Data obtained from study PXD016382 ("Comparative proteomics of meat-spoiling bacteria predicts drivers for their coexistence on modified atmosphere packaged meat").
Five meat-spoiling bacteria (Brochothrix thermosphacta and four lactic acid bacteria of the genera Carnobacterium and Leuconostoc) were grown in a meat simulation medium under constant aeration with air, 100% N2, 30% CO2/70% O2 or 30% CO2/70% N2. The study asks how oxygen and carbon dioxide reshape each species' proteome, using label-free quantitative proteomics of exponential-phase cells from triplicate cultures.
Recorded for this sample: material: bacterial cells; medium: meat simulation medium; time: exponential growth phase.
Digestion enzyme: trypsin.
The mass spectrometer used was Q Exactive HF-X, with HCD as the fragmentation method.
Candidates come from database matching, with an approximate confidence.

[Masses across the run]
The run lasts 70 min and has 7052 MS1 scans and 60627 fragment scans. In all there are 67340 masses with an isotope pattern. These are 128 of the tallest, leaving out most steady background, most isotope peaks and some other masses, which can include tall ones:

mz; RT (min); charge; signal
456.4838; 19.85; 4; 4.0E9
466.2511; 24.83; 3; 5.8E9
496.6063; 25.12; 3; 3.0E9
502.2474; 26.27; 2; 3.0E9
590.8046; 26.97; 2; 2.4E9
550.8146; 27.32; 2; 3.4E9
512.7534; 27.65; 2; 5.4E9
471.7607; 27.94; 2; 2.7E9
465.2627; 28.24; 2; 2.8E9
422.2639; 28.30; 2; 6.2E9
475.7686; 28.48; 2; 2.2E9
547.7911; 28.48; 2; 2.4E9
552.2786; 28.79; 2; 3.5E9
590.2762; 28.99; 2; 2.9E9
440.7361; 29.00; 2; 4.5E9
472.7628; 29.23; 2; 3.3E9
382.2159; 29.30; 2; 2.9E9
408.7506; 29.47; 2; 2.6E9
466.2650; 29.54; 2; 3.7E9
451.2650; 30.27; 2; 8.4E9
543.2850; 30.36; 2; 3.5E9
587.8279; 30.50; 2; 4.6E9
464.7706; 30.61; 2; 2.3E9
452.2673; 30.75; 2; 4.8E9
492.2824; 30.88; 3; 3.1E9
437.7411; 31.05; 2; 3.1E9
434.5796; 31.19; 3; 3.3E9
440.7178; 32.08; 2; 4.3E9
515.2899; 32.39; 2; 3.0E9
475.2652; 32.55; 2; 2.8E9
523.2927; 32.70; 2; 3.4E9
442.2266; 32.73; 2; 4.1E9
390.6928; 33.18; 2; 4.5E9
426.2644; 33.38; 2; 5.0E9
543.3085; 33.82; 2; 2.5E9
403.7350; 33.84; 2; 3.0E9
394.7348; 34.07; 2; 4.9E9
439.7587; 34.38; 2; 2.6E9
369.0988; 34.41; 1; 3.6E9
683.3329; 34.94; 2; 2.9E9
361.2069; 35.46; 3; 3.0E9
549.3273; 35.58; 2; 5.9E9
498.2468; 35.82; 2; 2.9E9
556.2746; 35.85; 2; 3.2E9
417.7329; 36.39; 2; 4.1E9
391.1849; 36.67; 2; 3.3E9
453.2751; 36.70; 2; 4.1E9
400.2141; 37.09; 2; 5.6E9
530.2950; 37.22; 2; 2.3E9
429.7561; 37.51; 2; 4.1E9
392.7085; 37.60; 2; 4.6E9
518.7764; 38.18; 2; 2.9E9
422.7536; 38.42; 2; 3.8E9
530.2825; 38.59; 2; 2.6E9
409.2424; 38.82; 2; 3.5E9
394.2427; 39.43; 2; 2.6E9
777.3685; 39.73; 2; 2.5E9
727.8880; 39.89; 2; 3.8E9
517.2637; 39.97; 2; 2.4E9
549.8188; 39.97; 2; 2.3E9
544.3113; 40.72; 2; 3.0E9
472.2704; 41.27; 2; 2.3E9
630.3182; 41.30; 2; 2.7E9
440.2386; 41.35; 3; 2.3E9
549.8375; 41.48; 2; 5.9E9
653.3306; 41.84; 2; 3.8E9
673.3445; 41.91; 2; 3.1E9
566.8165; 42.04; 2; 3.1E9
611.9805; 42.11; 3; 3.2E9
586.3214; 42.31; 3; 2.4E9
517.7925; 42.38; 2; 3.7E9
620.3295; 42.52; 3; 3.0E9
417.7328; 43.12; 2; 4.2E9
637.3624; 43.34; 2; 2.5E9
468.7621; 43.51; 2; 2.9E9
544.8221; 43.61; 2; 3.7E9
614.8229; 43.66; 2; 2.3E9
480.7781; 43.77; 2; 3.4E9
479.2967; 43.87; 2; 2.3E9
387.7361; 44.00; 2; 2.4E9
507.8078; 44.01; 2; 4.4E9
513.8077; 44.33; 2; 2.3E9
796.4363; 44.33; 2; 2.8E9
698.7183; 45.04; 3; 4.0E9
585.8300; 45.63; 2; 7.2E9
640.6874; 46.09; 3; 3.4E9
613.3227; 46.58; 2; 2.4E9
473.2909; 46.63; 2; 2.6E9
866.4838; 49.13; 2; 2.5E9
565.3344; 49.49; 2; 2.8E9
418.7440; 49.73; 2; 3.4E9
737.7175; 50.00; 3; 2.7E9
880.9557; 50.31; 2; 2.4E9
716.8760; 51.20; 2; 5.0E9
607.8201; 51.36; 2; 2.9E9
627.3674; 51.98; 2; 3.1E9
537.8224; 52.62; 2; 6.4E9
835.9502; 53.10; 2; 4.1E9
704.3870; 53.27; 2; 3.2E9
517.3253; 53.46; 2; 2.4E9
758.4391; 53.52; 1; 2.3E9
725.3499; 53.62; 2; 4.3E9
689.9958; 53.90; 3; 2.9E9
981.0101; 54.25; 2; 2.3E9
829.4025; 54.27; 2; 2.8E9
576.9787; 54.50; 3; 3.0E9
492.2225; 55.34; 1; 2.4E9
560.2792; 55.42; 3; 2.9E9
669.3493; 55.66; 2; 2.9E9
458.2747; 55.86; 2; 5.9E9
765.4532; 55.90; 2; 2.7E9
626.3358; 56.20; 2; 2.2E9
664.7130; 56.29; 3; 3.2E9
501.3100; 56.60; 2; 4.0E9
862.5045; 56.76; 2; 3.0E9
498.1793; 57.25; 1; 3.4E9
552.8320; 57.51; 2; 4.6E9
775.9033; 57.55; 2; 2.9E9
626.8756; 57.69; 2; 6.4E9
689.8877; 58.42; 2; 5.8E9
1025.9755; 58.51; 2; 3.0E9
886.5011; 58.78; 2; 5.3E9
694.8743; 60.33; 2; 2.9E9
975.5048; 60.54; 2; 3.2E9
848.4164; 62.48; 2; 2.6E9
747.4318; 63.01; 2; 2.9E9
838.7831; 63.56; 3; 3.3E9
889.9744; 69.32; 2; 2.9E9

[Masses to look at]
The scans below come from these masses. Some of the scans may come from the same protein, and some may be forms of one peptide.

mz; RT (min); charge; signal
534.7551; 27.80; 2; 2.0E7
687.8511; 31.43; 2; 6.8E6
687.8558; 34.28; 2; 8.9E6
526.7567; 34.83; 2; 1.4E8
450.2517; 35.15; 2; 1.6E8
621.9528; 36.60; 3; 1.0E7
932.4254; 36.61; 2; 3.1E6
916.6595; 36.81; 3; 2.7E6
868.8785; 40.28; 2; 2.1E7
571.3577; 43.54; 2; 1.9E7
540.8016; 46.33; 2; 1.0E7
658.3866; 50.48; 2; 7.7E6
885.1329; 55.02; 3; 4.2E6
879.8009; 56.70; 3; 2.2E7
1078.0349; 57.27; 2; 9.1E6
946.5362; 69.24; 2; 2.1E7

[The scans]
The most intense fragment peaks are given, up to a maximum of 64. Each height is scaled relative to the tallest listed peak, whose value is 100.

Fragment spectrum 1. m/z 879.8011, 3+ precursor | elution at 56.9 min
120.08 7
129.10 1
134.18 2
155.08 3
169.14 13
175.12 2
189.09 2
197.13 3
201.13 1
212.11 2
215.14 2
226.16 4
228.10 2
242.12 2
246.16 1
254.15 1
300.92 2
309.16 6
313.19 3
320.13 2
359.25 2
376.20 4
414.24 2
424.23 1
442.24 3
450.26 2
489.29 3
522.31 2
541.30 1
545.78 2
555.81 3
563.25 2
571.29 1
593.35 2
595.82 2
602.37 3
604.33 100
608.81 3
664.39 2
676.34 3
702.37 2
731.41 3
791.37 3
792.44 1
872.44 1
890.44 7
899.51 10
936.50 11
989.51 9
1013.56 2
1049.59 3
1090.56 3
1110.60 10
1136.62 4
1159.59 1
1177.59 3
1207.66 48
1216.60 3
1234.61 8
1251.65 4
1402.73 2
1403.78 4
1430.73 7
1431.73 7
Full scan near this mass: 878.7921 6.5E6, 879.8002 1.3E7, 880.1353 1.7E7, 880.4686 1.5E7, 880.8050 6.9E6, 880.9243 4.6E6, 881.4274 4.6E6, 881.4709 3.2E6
Interpretation: TSMDKLDVVTSGPVPPNPAELLGSGR
Match confidence: 0.99
Matched peaks:
155.08	GP internal
169.14	PV-CO internal
175.12	y1
189.09	b2
197.13	PV internal
201.13	VT internal
212.11	PN internal
242.12	SGP internal
254.15	GPV internal
309.16	PPN internal
320.13	b3
376.20	y4
450.26	y9²⁺
489.29	y5
545.78	b10²⁺
555.81	y11²⁺
563.25	b5
595.82	y12-NH3²⁺
602.37	y6
604.33	y12²⁺
608.81	b12-H2O²⁺
676.34	b6
731.41	y7
791.37	b7
890.44	b8
899.51	y9
989.51	b9
1013.56	y10
1090.56	b10
1110.60	y11
1159.59	b11-H2O
1177.59	b11
1207.66	y12
1216.60	b12-H2O
1234.61	b12
1402.73	a14
1403.78	y14
1430.73	b14
1431.73	b14 isotope
Likely co-fragmented peptide: DGFWDSLGSQAAYIAR/2 at m/z 878.93, with y2 246.16, y3 359.25, y4 522.31, y6 664.39, y7 792.44, y9 936.50, y10 1049.59, y11 1136.62, y12 1251.65

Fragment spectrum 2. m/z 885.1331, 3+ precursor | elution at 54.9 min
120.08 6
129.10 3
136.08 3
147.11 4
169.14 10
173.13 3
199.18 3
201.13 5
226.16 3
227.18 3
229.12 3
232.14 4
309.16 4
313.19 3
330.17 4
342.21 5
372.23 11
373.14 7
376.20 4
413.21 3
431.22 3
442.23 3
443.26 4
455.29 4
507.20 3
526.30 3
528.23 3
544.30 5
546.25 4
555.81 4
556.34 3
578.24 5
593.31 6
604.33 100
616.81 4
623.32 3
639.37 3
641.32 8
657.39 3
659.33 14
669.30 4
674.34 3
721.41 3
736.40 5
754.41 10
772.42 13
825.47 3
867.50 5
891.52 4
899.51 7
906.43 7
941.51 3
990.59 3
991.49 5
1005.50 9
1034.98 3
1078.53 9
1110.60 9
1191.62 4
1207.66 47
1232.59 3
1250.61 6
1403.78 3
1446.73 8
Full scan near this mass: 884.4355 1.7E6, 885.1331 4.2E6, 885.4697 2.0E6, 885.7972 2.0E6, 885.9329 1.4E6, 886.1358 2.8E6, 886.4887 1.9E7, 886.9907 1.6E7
Compared with scan 1, the neutral mass is about 16.00 Da heavier. Shared peaks include scan 1's y4, y9, y11, y11²⁺, y12, y12²⁺ and y14. Shifted by that mass: scan 1's b8 to 906.43, b9 to 1005.50, b12 to 1250.61, b14 to 1446.73.
Interpretation: TSM(+15.99)DKLDVVTSGPVPPNPAELLGSGR
Match confidence: 0.90
Matched peaks:
173.13	VT-CO internal
199.18	LL-CO internal
201.13	VT internal
227.18	LL internal
229.12	LD internal
232.14	y2
309.16	PPN internal
376.20	y4
555.81	y11²⁺
604.33	y12²⁺
616.81	b12-H2O²⁺
674.34	b13²⁺
899.51	y9
906.43	b8
941.51	b9-CH4SO
1005.50	b9
1110.60	y11
1207.66	y12
1232.59	b12-H2O
1250.61	b12
1403.78	y14
1446.73	b14

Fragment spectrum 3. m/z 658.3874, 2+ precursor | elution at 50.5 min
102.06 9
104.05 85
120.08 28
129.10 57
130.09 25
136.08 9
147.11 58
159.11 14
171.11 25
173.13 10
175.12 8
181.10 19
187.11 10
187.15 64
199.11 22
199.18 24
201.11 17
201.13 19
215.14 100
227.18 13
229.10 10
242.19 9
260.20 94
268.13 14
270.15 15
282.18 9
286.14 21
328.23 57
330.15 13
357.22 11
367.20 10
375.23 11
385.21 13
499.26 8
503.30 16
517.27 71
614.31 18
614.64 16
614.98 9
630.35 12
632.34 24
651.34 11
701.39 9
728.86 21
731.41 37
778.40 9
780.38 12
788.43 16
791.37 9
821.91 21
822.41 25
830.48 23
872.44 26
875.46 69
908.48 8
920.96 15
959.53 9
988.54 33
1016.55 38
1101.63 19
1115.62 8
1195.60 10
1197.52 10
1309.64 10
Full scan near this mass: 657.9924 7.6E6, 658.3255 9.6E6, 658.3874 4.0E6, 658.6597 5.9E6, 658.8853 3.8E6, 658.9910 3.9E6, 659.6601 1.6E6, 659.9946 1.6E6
Interpretation: TLLISSALPSEGK
Match confidence: 0.99
Matched peaks:
102.06	imm. E
129.10	y1-H2O
130.09	y1-NH3
147.11	y1
187.11	y2-NH3
187.15	a2
215.14	b2
282.18	ALP internal
328.23	b3
499.26	y5-H2O
517.27	y5
630.35	y6
701.39	y7
788.43	y8
875.46	y9
988.54	y10
1101.63	y11
Likely co-fragmented peptide: LSVGEVVEGTVAR/2 at m/z 658.37, with y1 175.12, b2 201.13, b4 357.22, y5 503.30, y6 632.34, y7 731.41, y8 830.48, y9 959.53, y10 1016.55, y11 1115.62

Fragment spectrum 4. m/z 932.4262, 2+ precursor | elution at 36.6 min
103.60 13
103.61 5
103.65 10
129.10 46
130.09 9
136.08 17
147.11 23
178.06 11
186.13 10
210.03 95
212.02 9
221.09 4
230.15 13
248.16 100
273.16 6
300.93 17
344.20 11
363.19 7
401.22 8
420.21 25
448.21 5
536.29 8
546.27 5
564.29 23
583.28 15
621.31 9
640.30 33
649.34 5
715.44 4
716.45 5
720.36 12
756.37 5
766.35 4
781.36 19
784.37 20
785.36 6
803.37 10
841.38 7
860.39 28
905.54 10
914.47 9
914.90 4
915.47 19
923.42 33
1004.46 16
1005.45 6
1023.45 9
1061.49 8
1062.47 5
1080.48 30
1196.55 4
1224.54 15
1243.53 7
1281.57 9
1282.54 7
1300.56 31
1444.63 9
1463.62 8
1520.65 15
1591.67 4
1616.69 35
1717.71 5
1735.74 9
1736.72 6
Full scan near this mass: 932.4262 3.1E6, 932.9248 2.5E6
Interpretation: KGSAGYGYGYGYGYGDTK
Match confidence: 0.99
Matched peaks:
129.10	y1-H2O
130.09	y1-NH3
136.08	imm. Y
147.11	y1
186.13	b2
221.09	GY internal
230.15	y2-H2O
248.16	y2
273.16	b3
344.20	b4
363.19	y3
401.22	b5
420.21	y4
536.29	a6
546.27	b6-H2O
564.29	b6
583.28	y5
621.31	b7
640.30	y6
766.35	b8-H2O
784.37	b8
785.36	y7-H2O
803.37	y7
841.38	b9
860.39	y8
923.42	prec-H2O²⁺
1004.46	b10
1005.45	y9-H2O
1023.45	y9
1061.49	b11
1062.47	y10-H2O
1080.48	y10
1196.55	a12
1224.54	b12
1243.53	y11
1281.57	b13
1282.54	y12-H2O
1300.56	y12
1444.63	b14
1463.62	y13
1520.65	y14
1591.67	y15
1616.69	b16
1717.71	b17
1735.74	y17

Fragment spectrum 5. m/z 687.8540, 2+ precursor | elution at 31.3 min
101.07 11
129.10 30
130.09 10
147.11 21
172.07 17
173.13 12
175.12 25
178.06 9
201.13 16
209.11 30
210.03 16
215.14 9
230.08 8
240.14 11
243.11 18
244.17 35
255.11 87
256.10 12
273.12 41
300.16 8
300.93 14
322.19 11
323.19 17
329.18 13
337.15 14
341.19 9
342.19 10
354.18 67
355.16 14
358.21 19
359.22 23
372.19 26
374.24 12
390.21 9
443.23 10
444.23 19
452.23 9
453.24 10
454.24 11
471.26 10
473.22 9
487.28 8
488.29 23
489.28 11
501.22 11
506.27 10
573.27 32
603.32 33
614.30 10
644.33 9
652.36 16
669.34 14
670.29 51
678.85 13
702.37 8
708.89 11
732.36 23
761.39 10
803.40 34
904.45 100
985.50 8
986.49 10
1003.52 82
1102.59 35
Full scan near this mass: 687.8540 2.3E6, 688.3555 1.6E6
Interpretation: NGTVVTAEN(+0.98)NNIK
Match confidence: 0.80
Lower-ranked matches: NGTVVTAENN(+0.98)NIK, 0.20
The fragments leave the site open.
Matched peaks under the best match:
129.10	y1-H2O
130.09	y1-NH3
147.11	y1
172.07	b2
173.13	TV-CO internal
201.13	TV internal
230.08	N(+0.98)N internal
255.11	b3-H2O
256.10	b3-NH3
273.12	b3
354.18	b4-H2O
355.16	b4-NH3
372.19	b4
374.24	y3
454.24	b5-NH3
471.26	b5
488.29	y4
603.32	y5
678.85	prec-H2O²⁺
732.36	y6
803.40	y7
904.45	y8
985.50	y9-H2O
986.49	y9-NH3
1003.52	y9
1102.59	y10

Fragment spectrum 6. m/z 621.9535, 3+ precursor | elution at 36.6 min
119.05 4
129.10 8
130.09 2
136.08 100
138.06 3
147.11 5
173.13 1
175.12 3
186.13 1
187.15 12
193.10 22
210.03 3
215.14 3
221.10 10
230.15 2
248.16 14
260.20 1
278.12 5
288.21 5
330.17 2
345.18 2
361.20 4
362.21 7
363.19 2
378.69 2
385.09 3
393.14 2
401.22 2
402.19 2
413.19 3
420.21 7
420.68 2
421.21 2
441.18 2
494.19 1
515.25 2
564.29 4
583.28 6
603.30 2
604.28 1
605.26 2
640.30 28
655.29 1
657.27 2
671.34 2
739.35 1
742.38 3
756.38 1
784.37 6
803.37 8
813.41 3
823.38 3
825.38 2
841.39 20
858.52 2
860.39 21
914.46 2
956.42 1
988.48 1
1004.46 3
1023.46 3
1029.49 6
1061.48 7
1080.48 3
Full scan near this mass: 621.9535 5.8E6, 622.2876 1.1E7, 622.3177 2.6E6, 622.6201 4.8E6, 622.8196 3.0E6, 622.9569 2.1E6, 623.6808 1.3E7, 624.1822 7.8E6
The same neutral mass as scan 4, in a different charge state and at about the same time. The peaks in common include that scan's y3, y4, y5, y6, y7, y8, y9 and y10.
Interpretation: KGSAGYGYGYGYGYGDTK
Match confidence: 0.99
Matched peaks:
129.10	y1-H2O
130.09	y1-NH3
136.08	imm. Y
147.11	y1
186.13	b2
193.10	GY-CO internal
221.10	GY internal
230.15	y2-H2O
248.16	y2
278.12	GYG internal
345.18	y3-H2O
363.19	y3
393.14	GYGD internal
401.22	b5
402.19	y7²⁺
420.21	y4
441.18	GYGY internal
564.29	b6
583.28	y5
603.30	b7-H2O
604.28	b7-NH3
640.30	y6
756.38	a8
784.37	b8
803.37	y7
823.38	b9-H2O
841.39	b9
860.39	y8
1004.46	b10
1023.46	y9
1061.48	b11
1080.48	y10

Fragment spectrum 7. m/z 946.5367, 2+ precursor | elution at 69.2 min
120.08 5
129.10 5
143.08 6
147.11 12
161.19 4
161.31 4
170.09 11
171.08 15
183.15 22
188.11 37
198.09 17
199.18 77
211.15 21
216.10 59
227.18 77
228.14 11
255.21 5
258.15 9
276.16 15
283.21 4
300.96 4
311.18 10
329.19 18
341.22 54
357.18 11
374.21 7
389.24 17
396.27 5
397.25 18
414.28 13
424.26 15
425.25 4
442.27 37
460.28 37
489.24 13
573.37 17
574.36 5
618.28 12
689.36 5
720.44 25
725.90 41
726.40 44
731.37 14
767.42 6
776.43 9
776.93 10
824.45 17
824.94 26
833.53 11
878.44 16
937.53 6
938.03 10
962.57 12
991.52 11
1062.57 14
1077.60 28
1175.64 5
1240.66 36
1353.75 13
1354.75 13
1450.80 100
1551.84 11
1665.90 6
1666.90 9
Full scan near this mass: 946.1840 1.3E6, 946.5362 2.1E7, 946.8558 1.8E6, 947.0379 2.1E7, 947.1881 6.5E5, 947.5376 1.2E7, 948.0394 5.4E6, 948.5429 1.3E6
Interpretation: LLNTPLYDEIFIALEK
Match confidence: 0.99
Matched peaks:
120.08	imm. F
129.10	y1-H2O
147.11	y1
183.15	PL-CO internal
188.11	NT-CO internal
198.09	NT-H2O internal
199.18	a2
211.15	PL internal
216.10	NT internal
227.18	b2
228.14	LN internal
258.15	y2-H2O
276.16	y2
311.18	LNT-H2O internal
329.19	LNT internal
341.22	b3
374.21	PLY internal
389.24	y3
414.28	a4
424.26	b4-H2O
442.27	b4
460.28	y4
489.24	PLYD internal
573.37	y5
618.28	PLYDE internal
720.44	y6
725.90	y12²⁺
726.40	y12²⁺ isotope
731.37	PLYDEI internal
767.42	y13-H2O²⁺
776.43	y13²⁺
776.93	y13²⁺ isotope
824.45	y14-H2O²⁺
824.94	y14-NH3²⁺
937.53	prec-H2O²⁺
938.03	prec-NH3²⁺
962.57	y8
1077.60	y9
1240.66	y10
1353.75	y11
1354.75	y11 isotope
1450.80	y12
1551.84	y13
1665.90	y14
1666.90	y14 isotope

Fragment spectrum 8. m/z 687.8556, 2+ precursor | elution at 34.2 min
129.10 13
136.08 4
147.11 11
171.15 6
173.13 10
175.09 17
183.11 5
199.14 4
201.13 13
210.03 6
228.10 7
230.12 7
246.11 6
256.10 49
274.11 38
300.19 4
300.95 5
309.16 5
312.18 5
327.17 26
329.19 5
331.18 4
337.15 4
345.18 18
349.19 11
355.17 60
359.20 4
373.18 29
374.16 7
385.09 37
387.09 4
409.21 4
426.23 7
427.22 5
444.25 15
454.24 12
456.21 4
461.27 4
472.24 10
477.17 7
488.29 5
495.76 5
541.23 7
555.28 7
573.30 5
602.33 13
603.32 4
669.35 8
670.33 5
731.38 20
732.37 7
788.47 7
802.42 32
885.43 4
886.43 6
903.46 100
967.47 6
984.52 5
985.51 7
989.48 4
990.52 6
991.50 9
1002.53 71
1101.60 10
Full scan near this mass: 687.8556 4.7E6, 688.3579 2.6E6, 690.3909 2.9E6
Interpretation: N(+0.98)GTVVTAENNNIK
Match confidence: 0.99
Matched peaks:
129.10	y1-H2O
147.11	y1
173.13	TV-CO internal
183.11	TV-H2O internal
201.13	TV internal
246.11	a3
256.10	b3-H2O
274.11	b3
345.18	a4
355.17	b4-H2O
373.18	b4
444.25	a5
454.24	b5-H2O
472.24	b5
488.29	y4
555.28	b6-H2O
602.33	y5
731.38	y6
802.42	y7
886.43	y8-NH3
903.46	y8
984.52	y9-H2O
985.51	y9-NH3
1002.53	y9
1101.60	y10

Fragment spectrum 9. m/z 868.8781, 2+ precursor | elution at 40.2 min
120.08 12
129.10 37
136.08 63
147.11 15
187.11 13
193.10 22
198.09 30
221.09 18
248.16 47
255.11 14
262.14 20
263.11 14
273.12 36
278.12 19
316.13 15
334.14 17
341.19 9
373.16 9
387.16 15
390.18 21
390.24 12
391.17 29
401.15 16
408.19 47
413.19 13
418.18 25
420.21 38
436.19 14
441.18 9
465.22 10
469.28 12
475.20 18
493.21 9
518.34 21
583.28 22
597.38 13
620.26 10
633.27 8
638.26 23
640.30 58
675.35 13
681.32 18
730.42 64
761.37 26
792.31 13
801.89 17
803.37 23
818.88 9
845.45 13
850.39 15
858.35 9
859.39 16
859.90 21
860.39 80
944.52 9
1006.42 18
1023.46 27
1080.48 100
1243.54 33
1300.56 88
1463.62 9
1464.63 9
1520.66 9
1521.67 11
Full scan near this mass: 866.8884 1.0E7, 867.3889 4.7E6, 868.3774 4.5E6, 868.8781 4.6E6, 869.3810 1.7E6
Interpretation: GSAGYGYGYGYGYGDTK with an M+1 precursor
Match confidence: 0.99
Matched peaks:
129.10	y1-H2O
136.08	imm. Y
147.11	y1
193.10	GY-CO internal
198.09	b3-H2O
221.09	GY internal
248.16	y2
255.11	b4-H2O
273.12	b4
278.12	GYG internal
408.19	a5
418.18	b5-H2O
420.21	y4
436.19	b5
441.18	GYGY internal
465.22	a6
475.20	b6-H2O
493.21	b6
583.28	y5
638.26	b7-H2O
640.30	y6
803.37	y7
858.35	b9-H2O
860.39	y8
1023.46	y9
1080.48	y10
1243.54	y11
1300.56	y12
1463.62	y13
1464.63	y13 isotope
1520.66	y14
1521.67	y14 isotope

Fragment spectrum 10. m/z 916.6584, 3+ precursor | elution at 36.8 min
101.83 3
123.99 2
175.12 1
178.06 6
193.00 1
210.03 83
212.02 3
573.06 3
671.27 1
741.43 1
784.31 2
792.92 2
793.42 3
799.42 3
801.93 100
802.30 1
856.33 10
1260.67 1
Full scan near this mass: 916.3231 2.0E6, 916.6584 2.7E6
Interpretation: unassigned

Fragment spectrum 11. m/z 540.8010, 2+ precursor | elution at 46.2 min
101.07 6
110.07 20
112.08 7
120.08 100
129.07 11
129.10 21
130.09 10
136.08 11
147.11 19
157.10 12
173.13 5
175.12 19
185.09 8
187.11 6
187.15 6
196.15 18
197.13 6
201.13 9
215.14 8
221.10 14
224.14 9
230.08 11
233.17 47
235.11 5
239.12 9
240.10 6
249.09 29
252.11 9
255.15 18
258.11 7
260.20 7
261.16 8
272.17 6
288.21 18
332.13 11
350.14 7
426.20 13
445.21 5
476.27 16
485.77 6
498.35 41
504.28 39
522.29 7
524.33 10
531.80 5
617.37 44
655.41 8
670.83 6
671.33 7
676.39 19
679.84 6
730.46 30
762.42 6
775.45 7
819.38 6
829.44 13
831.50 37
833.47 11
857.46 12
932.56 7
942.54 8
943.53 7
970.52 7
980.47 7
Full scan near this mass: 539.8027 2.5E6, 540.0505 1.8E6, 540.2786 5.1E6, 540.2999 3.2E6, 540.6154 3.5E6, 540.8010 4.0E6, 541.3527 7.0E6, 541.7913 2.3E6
Interpretation: M(+15.99)TTLISELR with an M+1 precursor
Match confidence: 0.99
Matched peaks:
175.12	y1
185.09	b2-CH4SO
221.10	a2
249.09	b2
288.21	y2
332.13	b3-H2O
350.14	b3
445.21	b4-H2O
504.28	y4
617.37	y5
730.46	y6
831.50	y7
932.56	y8

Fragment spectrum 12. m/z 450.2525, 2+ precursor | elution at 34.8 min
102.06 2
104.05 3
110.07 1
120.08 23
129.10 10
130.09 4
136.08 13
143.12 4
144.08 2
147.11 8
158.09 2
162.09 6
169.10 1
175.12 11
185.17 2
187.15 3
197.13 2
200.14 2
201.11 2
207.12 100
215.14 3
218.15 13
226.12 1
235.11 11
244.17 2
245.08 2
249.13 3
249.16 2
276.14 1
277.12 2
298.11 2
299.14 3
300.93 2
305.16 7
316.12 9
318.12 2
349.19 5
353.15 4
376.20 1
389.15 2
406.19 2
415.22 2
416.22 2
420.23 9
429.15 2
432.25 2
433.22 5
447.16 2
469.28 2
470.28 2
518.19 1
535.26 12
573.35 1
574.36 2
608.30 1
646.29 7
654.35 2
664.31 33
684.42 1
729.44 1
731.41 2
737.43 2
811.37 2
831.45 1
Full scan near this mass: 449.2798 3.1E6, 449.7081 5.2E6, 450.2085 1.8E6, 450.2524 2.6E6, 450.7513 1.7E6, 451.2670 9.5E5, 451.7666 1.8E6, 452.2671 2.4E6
Interpretation: no peptide assigned

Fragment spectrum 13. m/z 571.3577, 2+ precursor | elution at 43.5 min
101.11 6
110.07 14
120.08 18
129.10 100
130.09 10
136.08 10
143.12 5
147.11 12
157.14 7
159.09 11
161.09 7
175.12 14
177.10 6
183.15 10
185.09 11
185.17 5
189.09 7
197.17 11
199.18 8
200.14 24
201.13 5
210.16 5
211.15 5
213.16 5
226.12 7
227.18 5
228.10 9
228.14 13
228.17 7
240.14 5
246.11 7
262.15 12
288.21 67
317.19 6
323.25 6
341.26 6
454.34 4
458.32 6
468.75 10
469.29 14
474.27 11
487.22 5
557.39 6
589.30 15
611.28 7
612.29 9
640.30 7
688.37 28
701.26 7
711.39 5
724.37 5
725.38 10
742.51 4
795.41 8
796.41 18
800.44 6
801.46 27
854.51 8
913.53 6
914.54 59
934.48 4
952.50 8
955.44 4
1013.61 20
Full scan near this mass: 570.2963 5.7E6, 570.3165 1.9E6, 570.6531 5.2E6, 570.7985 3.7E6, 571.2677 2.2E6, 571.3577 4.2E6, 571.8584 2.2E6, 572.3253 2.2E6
Interpretation: KVLLVDADLR
Match confidence: 0.99
Matched peaks:
101.11	a1
175.12	y1
210.16	b2-H2O
211.15	b2-NH3
228.17	b2
288.21	y2
323.25	b3-H2O
341.26	b3
454.34	b4
474.27	y4
589.30	y5
688.37	y6
801.46	y7
854.51	b8
914.54	y8
1013.61	y9
Likely co-fragmented peptide: TSGVAISFDSR/2 at m/z 570.30, with b2 189.09, b3 246.11, y2 262.15, y5 611.28, y6 724.37, y7 795.41

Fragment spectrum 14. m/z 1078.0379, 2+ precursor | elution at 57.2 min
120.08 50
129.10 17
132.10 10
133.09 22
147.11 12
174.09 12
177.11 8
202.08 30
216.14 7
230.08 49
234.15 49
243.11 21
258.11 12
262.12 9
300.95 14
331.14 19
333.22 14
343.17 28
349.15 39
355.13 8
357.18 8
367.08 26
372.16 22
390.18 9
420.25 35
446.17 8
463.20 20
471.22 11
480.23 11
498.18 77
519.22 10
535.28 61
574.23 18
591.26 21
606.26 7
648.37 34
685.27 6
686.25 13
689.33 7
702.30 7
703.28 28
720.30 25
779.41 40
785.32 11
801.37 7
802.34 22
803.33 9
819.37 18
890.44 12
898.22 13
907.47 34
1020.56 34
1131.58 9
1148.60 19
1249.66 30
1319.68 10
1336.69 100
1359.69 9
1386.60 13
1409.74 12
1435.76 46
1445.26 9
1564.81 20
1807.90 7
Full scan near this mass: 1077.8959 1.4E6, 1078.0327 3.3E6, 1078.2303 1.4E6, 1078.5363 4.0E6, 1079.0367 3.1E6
Interpretation: NSFNQEVSTQLQMVDSLSK
Match confidence: 0.99
Matched peaks:
120.08	imm. F
129.10	y1-H2O
147.11	y1
174.09	a2
202.08	b2
216.14	y2-H2O
234.15	y2
243.11	NQ internal
258.11	QE internal
262.12	FN internal
331.14	b3-H2O
349.15	b3
357.18	QEV internal
372.16	NQE internal
390.18	FNQ internal
446.17	b4-NH3
463.20	b4
471.22	NQEV internal
519.22	FNQE internal
574.23	b5-NH3
591.26	b5
648.37	y6
702.30	b6-H2O
703.28	b6-NH3
720.30	b6
779.41	y7
802.34	b7-NH3
819.37	b7
890.44	y8-NH3
907.47	y8
1020.56	y9
1131.58	y10-NH3
1148.60	y10
1249.66	y11
1336.69	y12
1435.76	y13
1564.81	y14

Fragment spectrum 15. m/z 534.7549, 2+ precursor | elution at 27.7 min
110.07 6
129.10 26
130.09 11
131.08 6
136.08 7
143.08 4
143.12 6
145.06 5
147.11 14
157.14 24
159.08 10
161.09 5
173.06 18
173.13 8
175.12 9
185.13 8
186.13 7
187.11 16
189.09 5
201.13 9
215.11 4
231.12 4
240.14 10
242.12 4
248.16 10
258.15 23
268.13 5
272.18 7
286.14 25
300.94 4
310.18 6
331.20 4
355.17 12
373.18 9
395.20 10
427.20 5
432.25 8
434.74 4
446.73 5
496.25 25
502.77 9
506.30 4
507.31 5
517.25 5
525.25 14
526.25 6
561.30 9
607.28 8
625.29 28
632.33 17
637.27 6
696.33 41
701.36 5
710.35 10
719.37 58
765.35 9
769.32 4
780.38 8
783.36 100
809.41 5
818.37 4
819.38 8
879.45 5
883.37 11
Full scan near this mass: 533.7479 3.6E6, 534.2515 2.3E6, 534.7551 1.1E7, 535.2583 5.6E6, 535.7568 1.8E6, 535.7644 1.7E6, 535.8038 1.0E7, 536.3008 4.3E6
Interpretation: DGLSAETM(+15.99)TK
Match confidence: 0.99
Matched peaks:
129.10	y1-H2O
130.09	y1-NH3
131.08	SA-CO internal
145.06	a2
147.11	y1
159.08	SA internal
173.06	b2
173.13	LS-CO internal
201.13	LS internal
248.16	y2
258.15	a3
268.13	b3-H2O
286.14	b3
331.20	y3-CH4SO
355.17	b4-H2O
373.18	b4
395.20	y3
432.25	y4-CH4SO
496.25	y4
561.30	y5-CH4SO
625.29	y5
632.33	y6-CH4SO
696.33	y6
719.37	y7-CH4SO
765.35	y7-H2O
783.36	y7

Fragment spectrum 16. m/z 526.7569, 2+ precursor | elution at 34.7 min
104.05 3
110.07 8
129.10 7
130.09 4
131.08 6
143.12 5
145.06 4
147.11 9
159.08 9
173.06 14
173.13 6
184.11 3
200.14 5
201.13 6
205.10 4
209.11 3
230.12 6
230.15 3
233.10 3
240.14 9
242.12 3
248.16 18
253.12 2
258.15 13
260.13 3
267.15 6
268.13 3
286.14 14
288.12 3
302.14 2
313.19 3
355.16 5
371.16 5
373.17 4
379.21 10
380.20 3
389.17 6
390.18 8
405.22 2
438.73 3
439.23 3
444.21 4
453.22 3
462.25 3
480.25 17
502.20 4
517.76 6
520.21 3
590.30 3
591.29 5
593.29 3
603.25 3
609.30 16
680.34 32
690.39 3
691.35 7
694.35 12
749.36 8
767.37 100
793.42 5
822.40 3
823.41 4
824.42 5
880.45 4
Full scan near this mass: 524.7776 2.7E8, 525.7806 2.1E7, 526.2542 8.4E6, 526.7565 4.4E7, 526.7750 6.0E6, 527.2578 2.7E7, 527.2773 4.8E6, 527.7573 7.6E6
Relative to scan 15, the neutral mass is about 16.00 Da lighter. Recurring here: scan 15's b2, b3, b4, y1 and y2. Moved by the same mass: that scan's y3 to 379.21, y4 to 480.25, y5 to 609.30, y6 to 680.34, y7 to 767.37.
Interpretation: DGLSAETMTK
Match confidence: 0.99
Matched peaks:
104.05	imm. M
129.10	y1-H2O
130.09	y1-NH3
131.08	SA-CO internal
145.06	a2
147.11	y1
159.08	SA internal
173.06	b2
173.13	LS-CO internal
201.13	LS internal
205.10	TM-CO internal
230.15	y2-H2O
233.10	TM internal
248.16	y2
258.15	a3
268.13	b3-H2O
286.14	b3
288.12	SAE internal
302.14	AET internal
355.16	b4-H2O
373.17	b4
379.21	y3
389.17	SAET internal
444.21	b5
462.25	y4-H2O
480.25	y4
591.29	y5-H2O
609.30	y5
680.34	y6
749.36	y7-H2O
767.37	y7
880.45	y8

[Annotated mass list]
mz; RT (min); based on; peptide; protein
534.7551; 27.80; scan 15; DGLSAETM(+15.99)TK; Tyrosine-protein kinase CpsD (A0A9Q3SZW0)
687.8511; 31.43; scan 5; NGTVVTAEN(+0.98)NNIK (site uncertain); Uncharacterized protein (A0AB35FYX1)
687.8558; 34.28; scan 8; N(+0.98)GTVVTAENNNIK; Uncharacterized protein (A0AB35FYX1)
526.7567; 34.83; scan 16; DGLSAETMTK; Tyrosine-protein kinase CpsD (A0A9Q3SZW0)
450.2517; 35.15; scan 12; unassigned; -
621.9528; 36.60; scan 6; KGSAGYGYGYGYGYGDTK; Tyrosine-protein kinase CpsD (A0A9Q3SZW0)
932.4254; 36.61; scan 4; KGSAGYGYGYGYGYGDTK; Tyrosine-protein kinase CpsD (A0A9Q3SZW0)
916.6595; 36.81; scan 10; unassigned; -
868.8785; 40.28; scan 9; GSAGYGYGYGYGYGDTK with an M+1 precursor; Tyrosine-protein kinase CpsD (A0A9Q3SZW0)
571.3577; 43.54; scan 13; KVLLVDADLR; Tyrosine-protein kinase CpsD (A0A9Q3SZW0)
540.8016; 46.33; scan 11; M(+15.99)TTLISELR with an M+1 precursor; Tyrosine-protein kinase CpsD (A0A9Q3SZW0)
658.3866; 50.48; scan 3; TLLISSALPSEGK; Tyrosine-protein kinase CpsD (A0A9Q3SZW0)
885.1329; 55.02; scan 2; TSM(+15.99)DKLDVVTSGPVPPNPAELLGSGR; Tyrosine-protein kinase CpsD (A0A9Q3SZW0)
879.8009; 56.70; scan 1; TSMDKLDVVTSGPVPPNPAELLGSGR; Tyrosine-protein kinase CpsD (A0A9Q3SZW0)
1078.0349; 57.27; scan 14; NSFNQEVSTQLQMVDSLSK; Uncharacterized protein (A0AB35FYX1)
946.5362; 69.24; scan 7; LLNTPLYDEIFIALEK; Uncharacterized protein (A0AB35FYX1)

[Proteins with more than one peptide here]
- Scans 1, 2, 3, 4, 6, 9, 11, 13, 15 and 16: 7 peptides of Tyrosine-protein kinase CpsD (KIJ12_08760, A0A9Q3SZW0). These scans cover residues 13-22, 59-71, 88-97, 131-165 and 235-252 of its 254 residues.
- Scans 5, 7, 8 and 14: 3 peptides of Uncharacterized protein (KII88_04650, A0AB35FYX1). These scans cover residues 13-31, 63-78 and 97-109 of its 127 residues.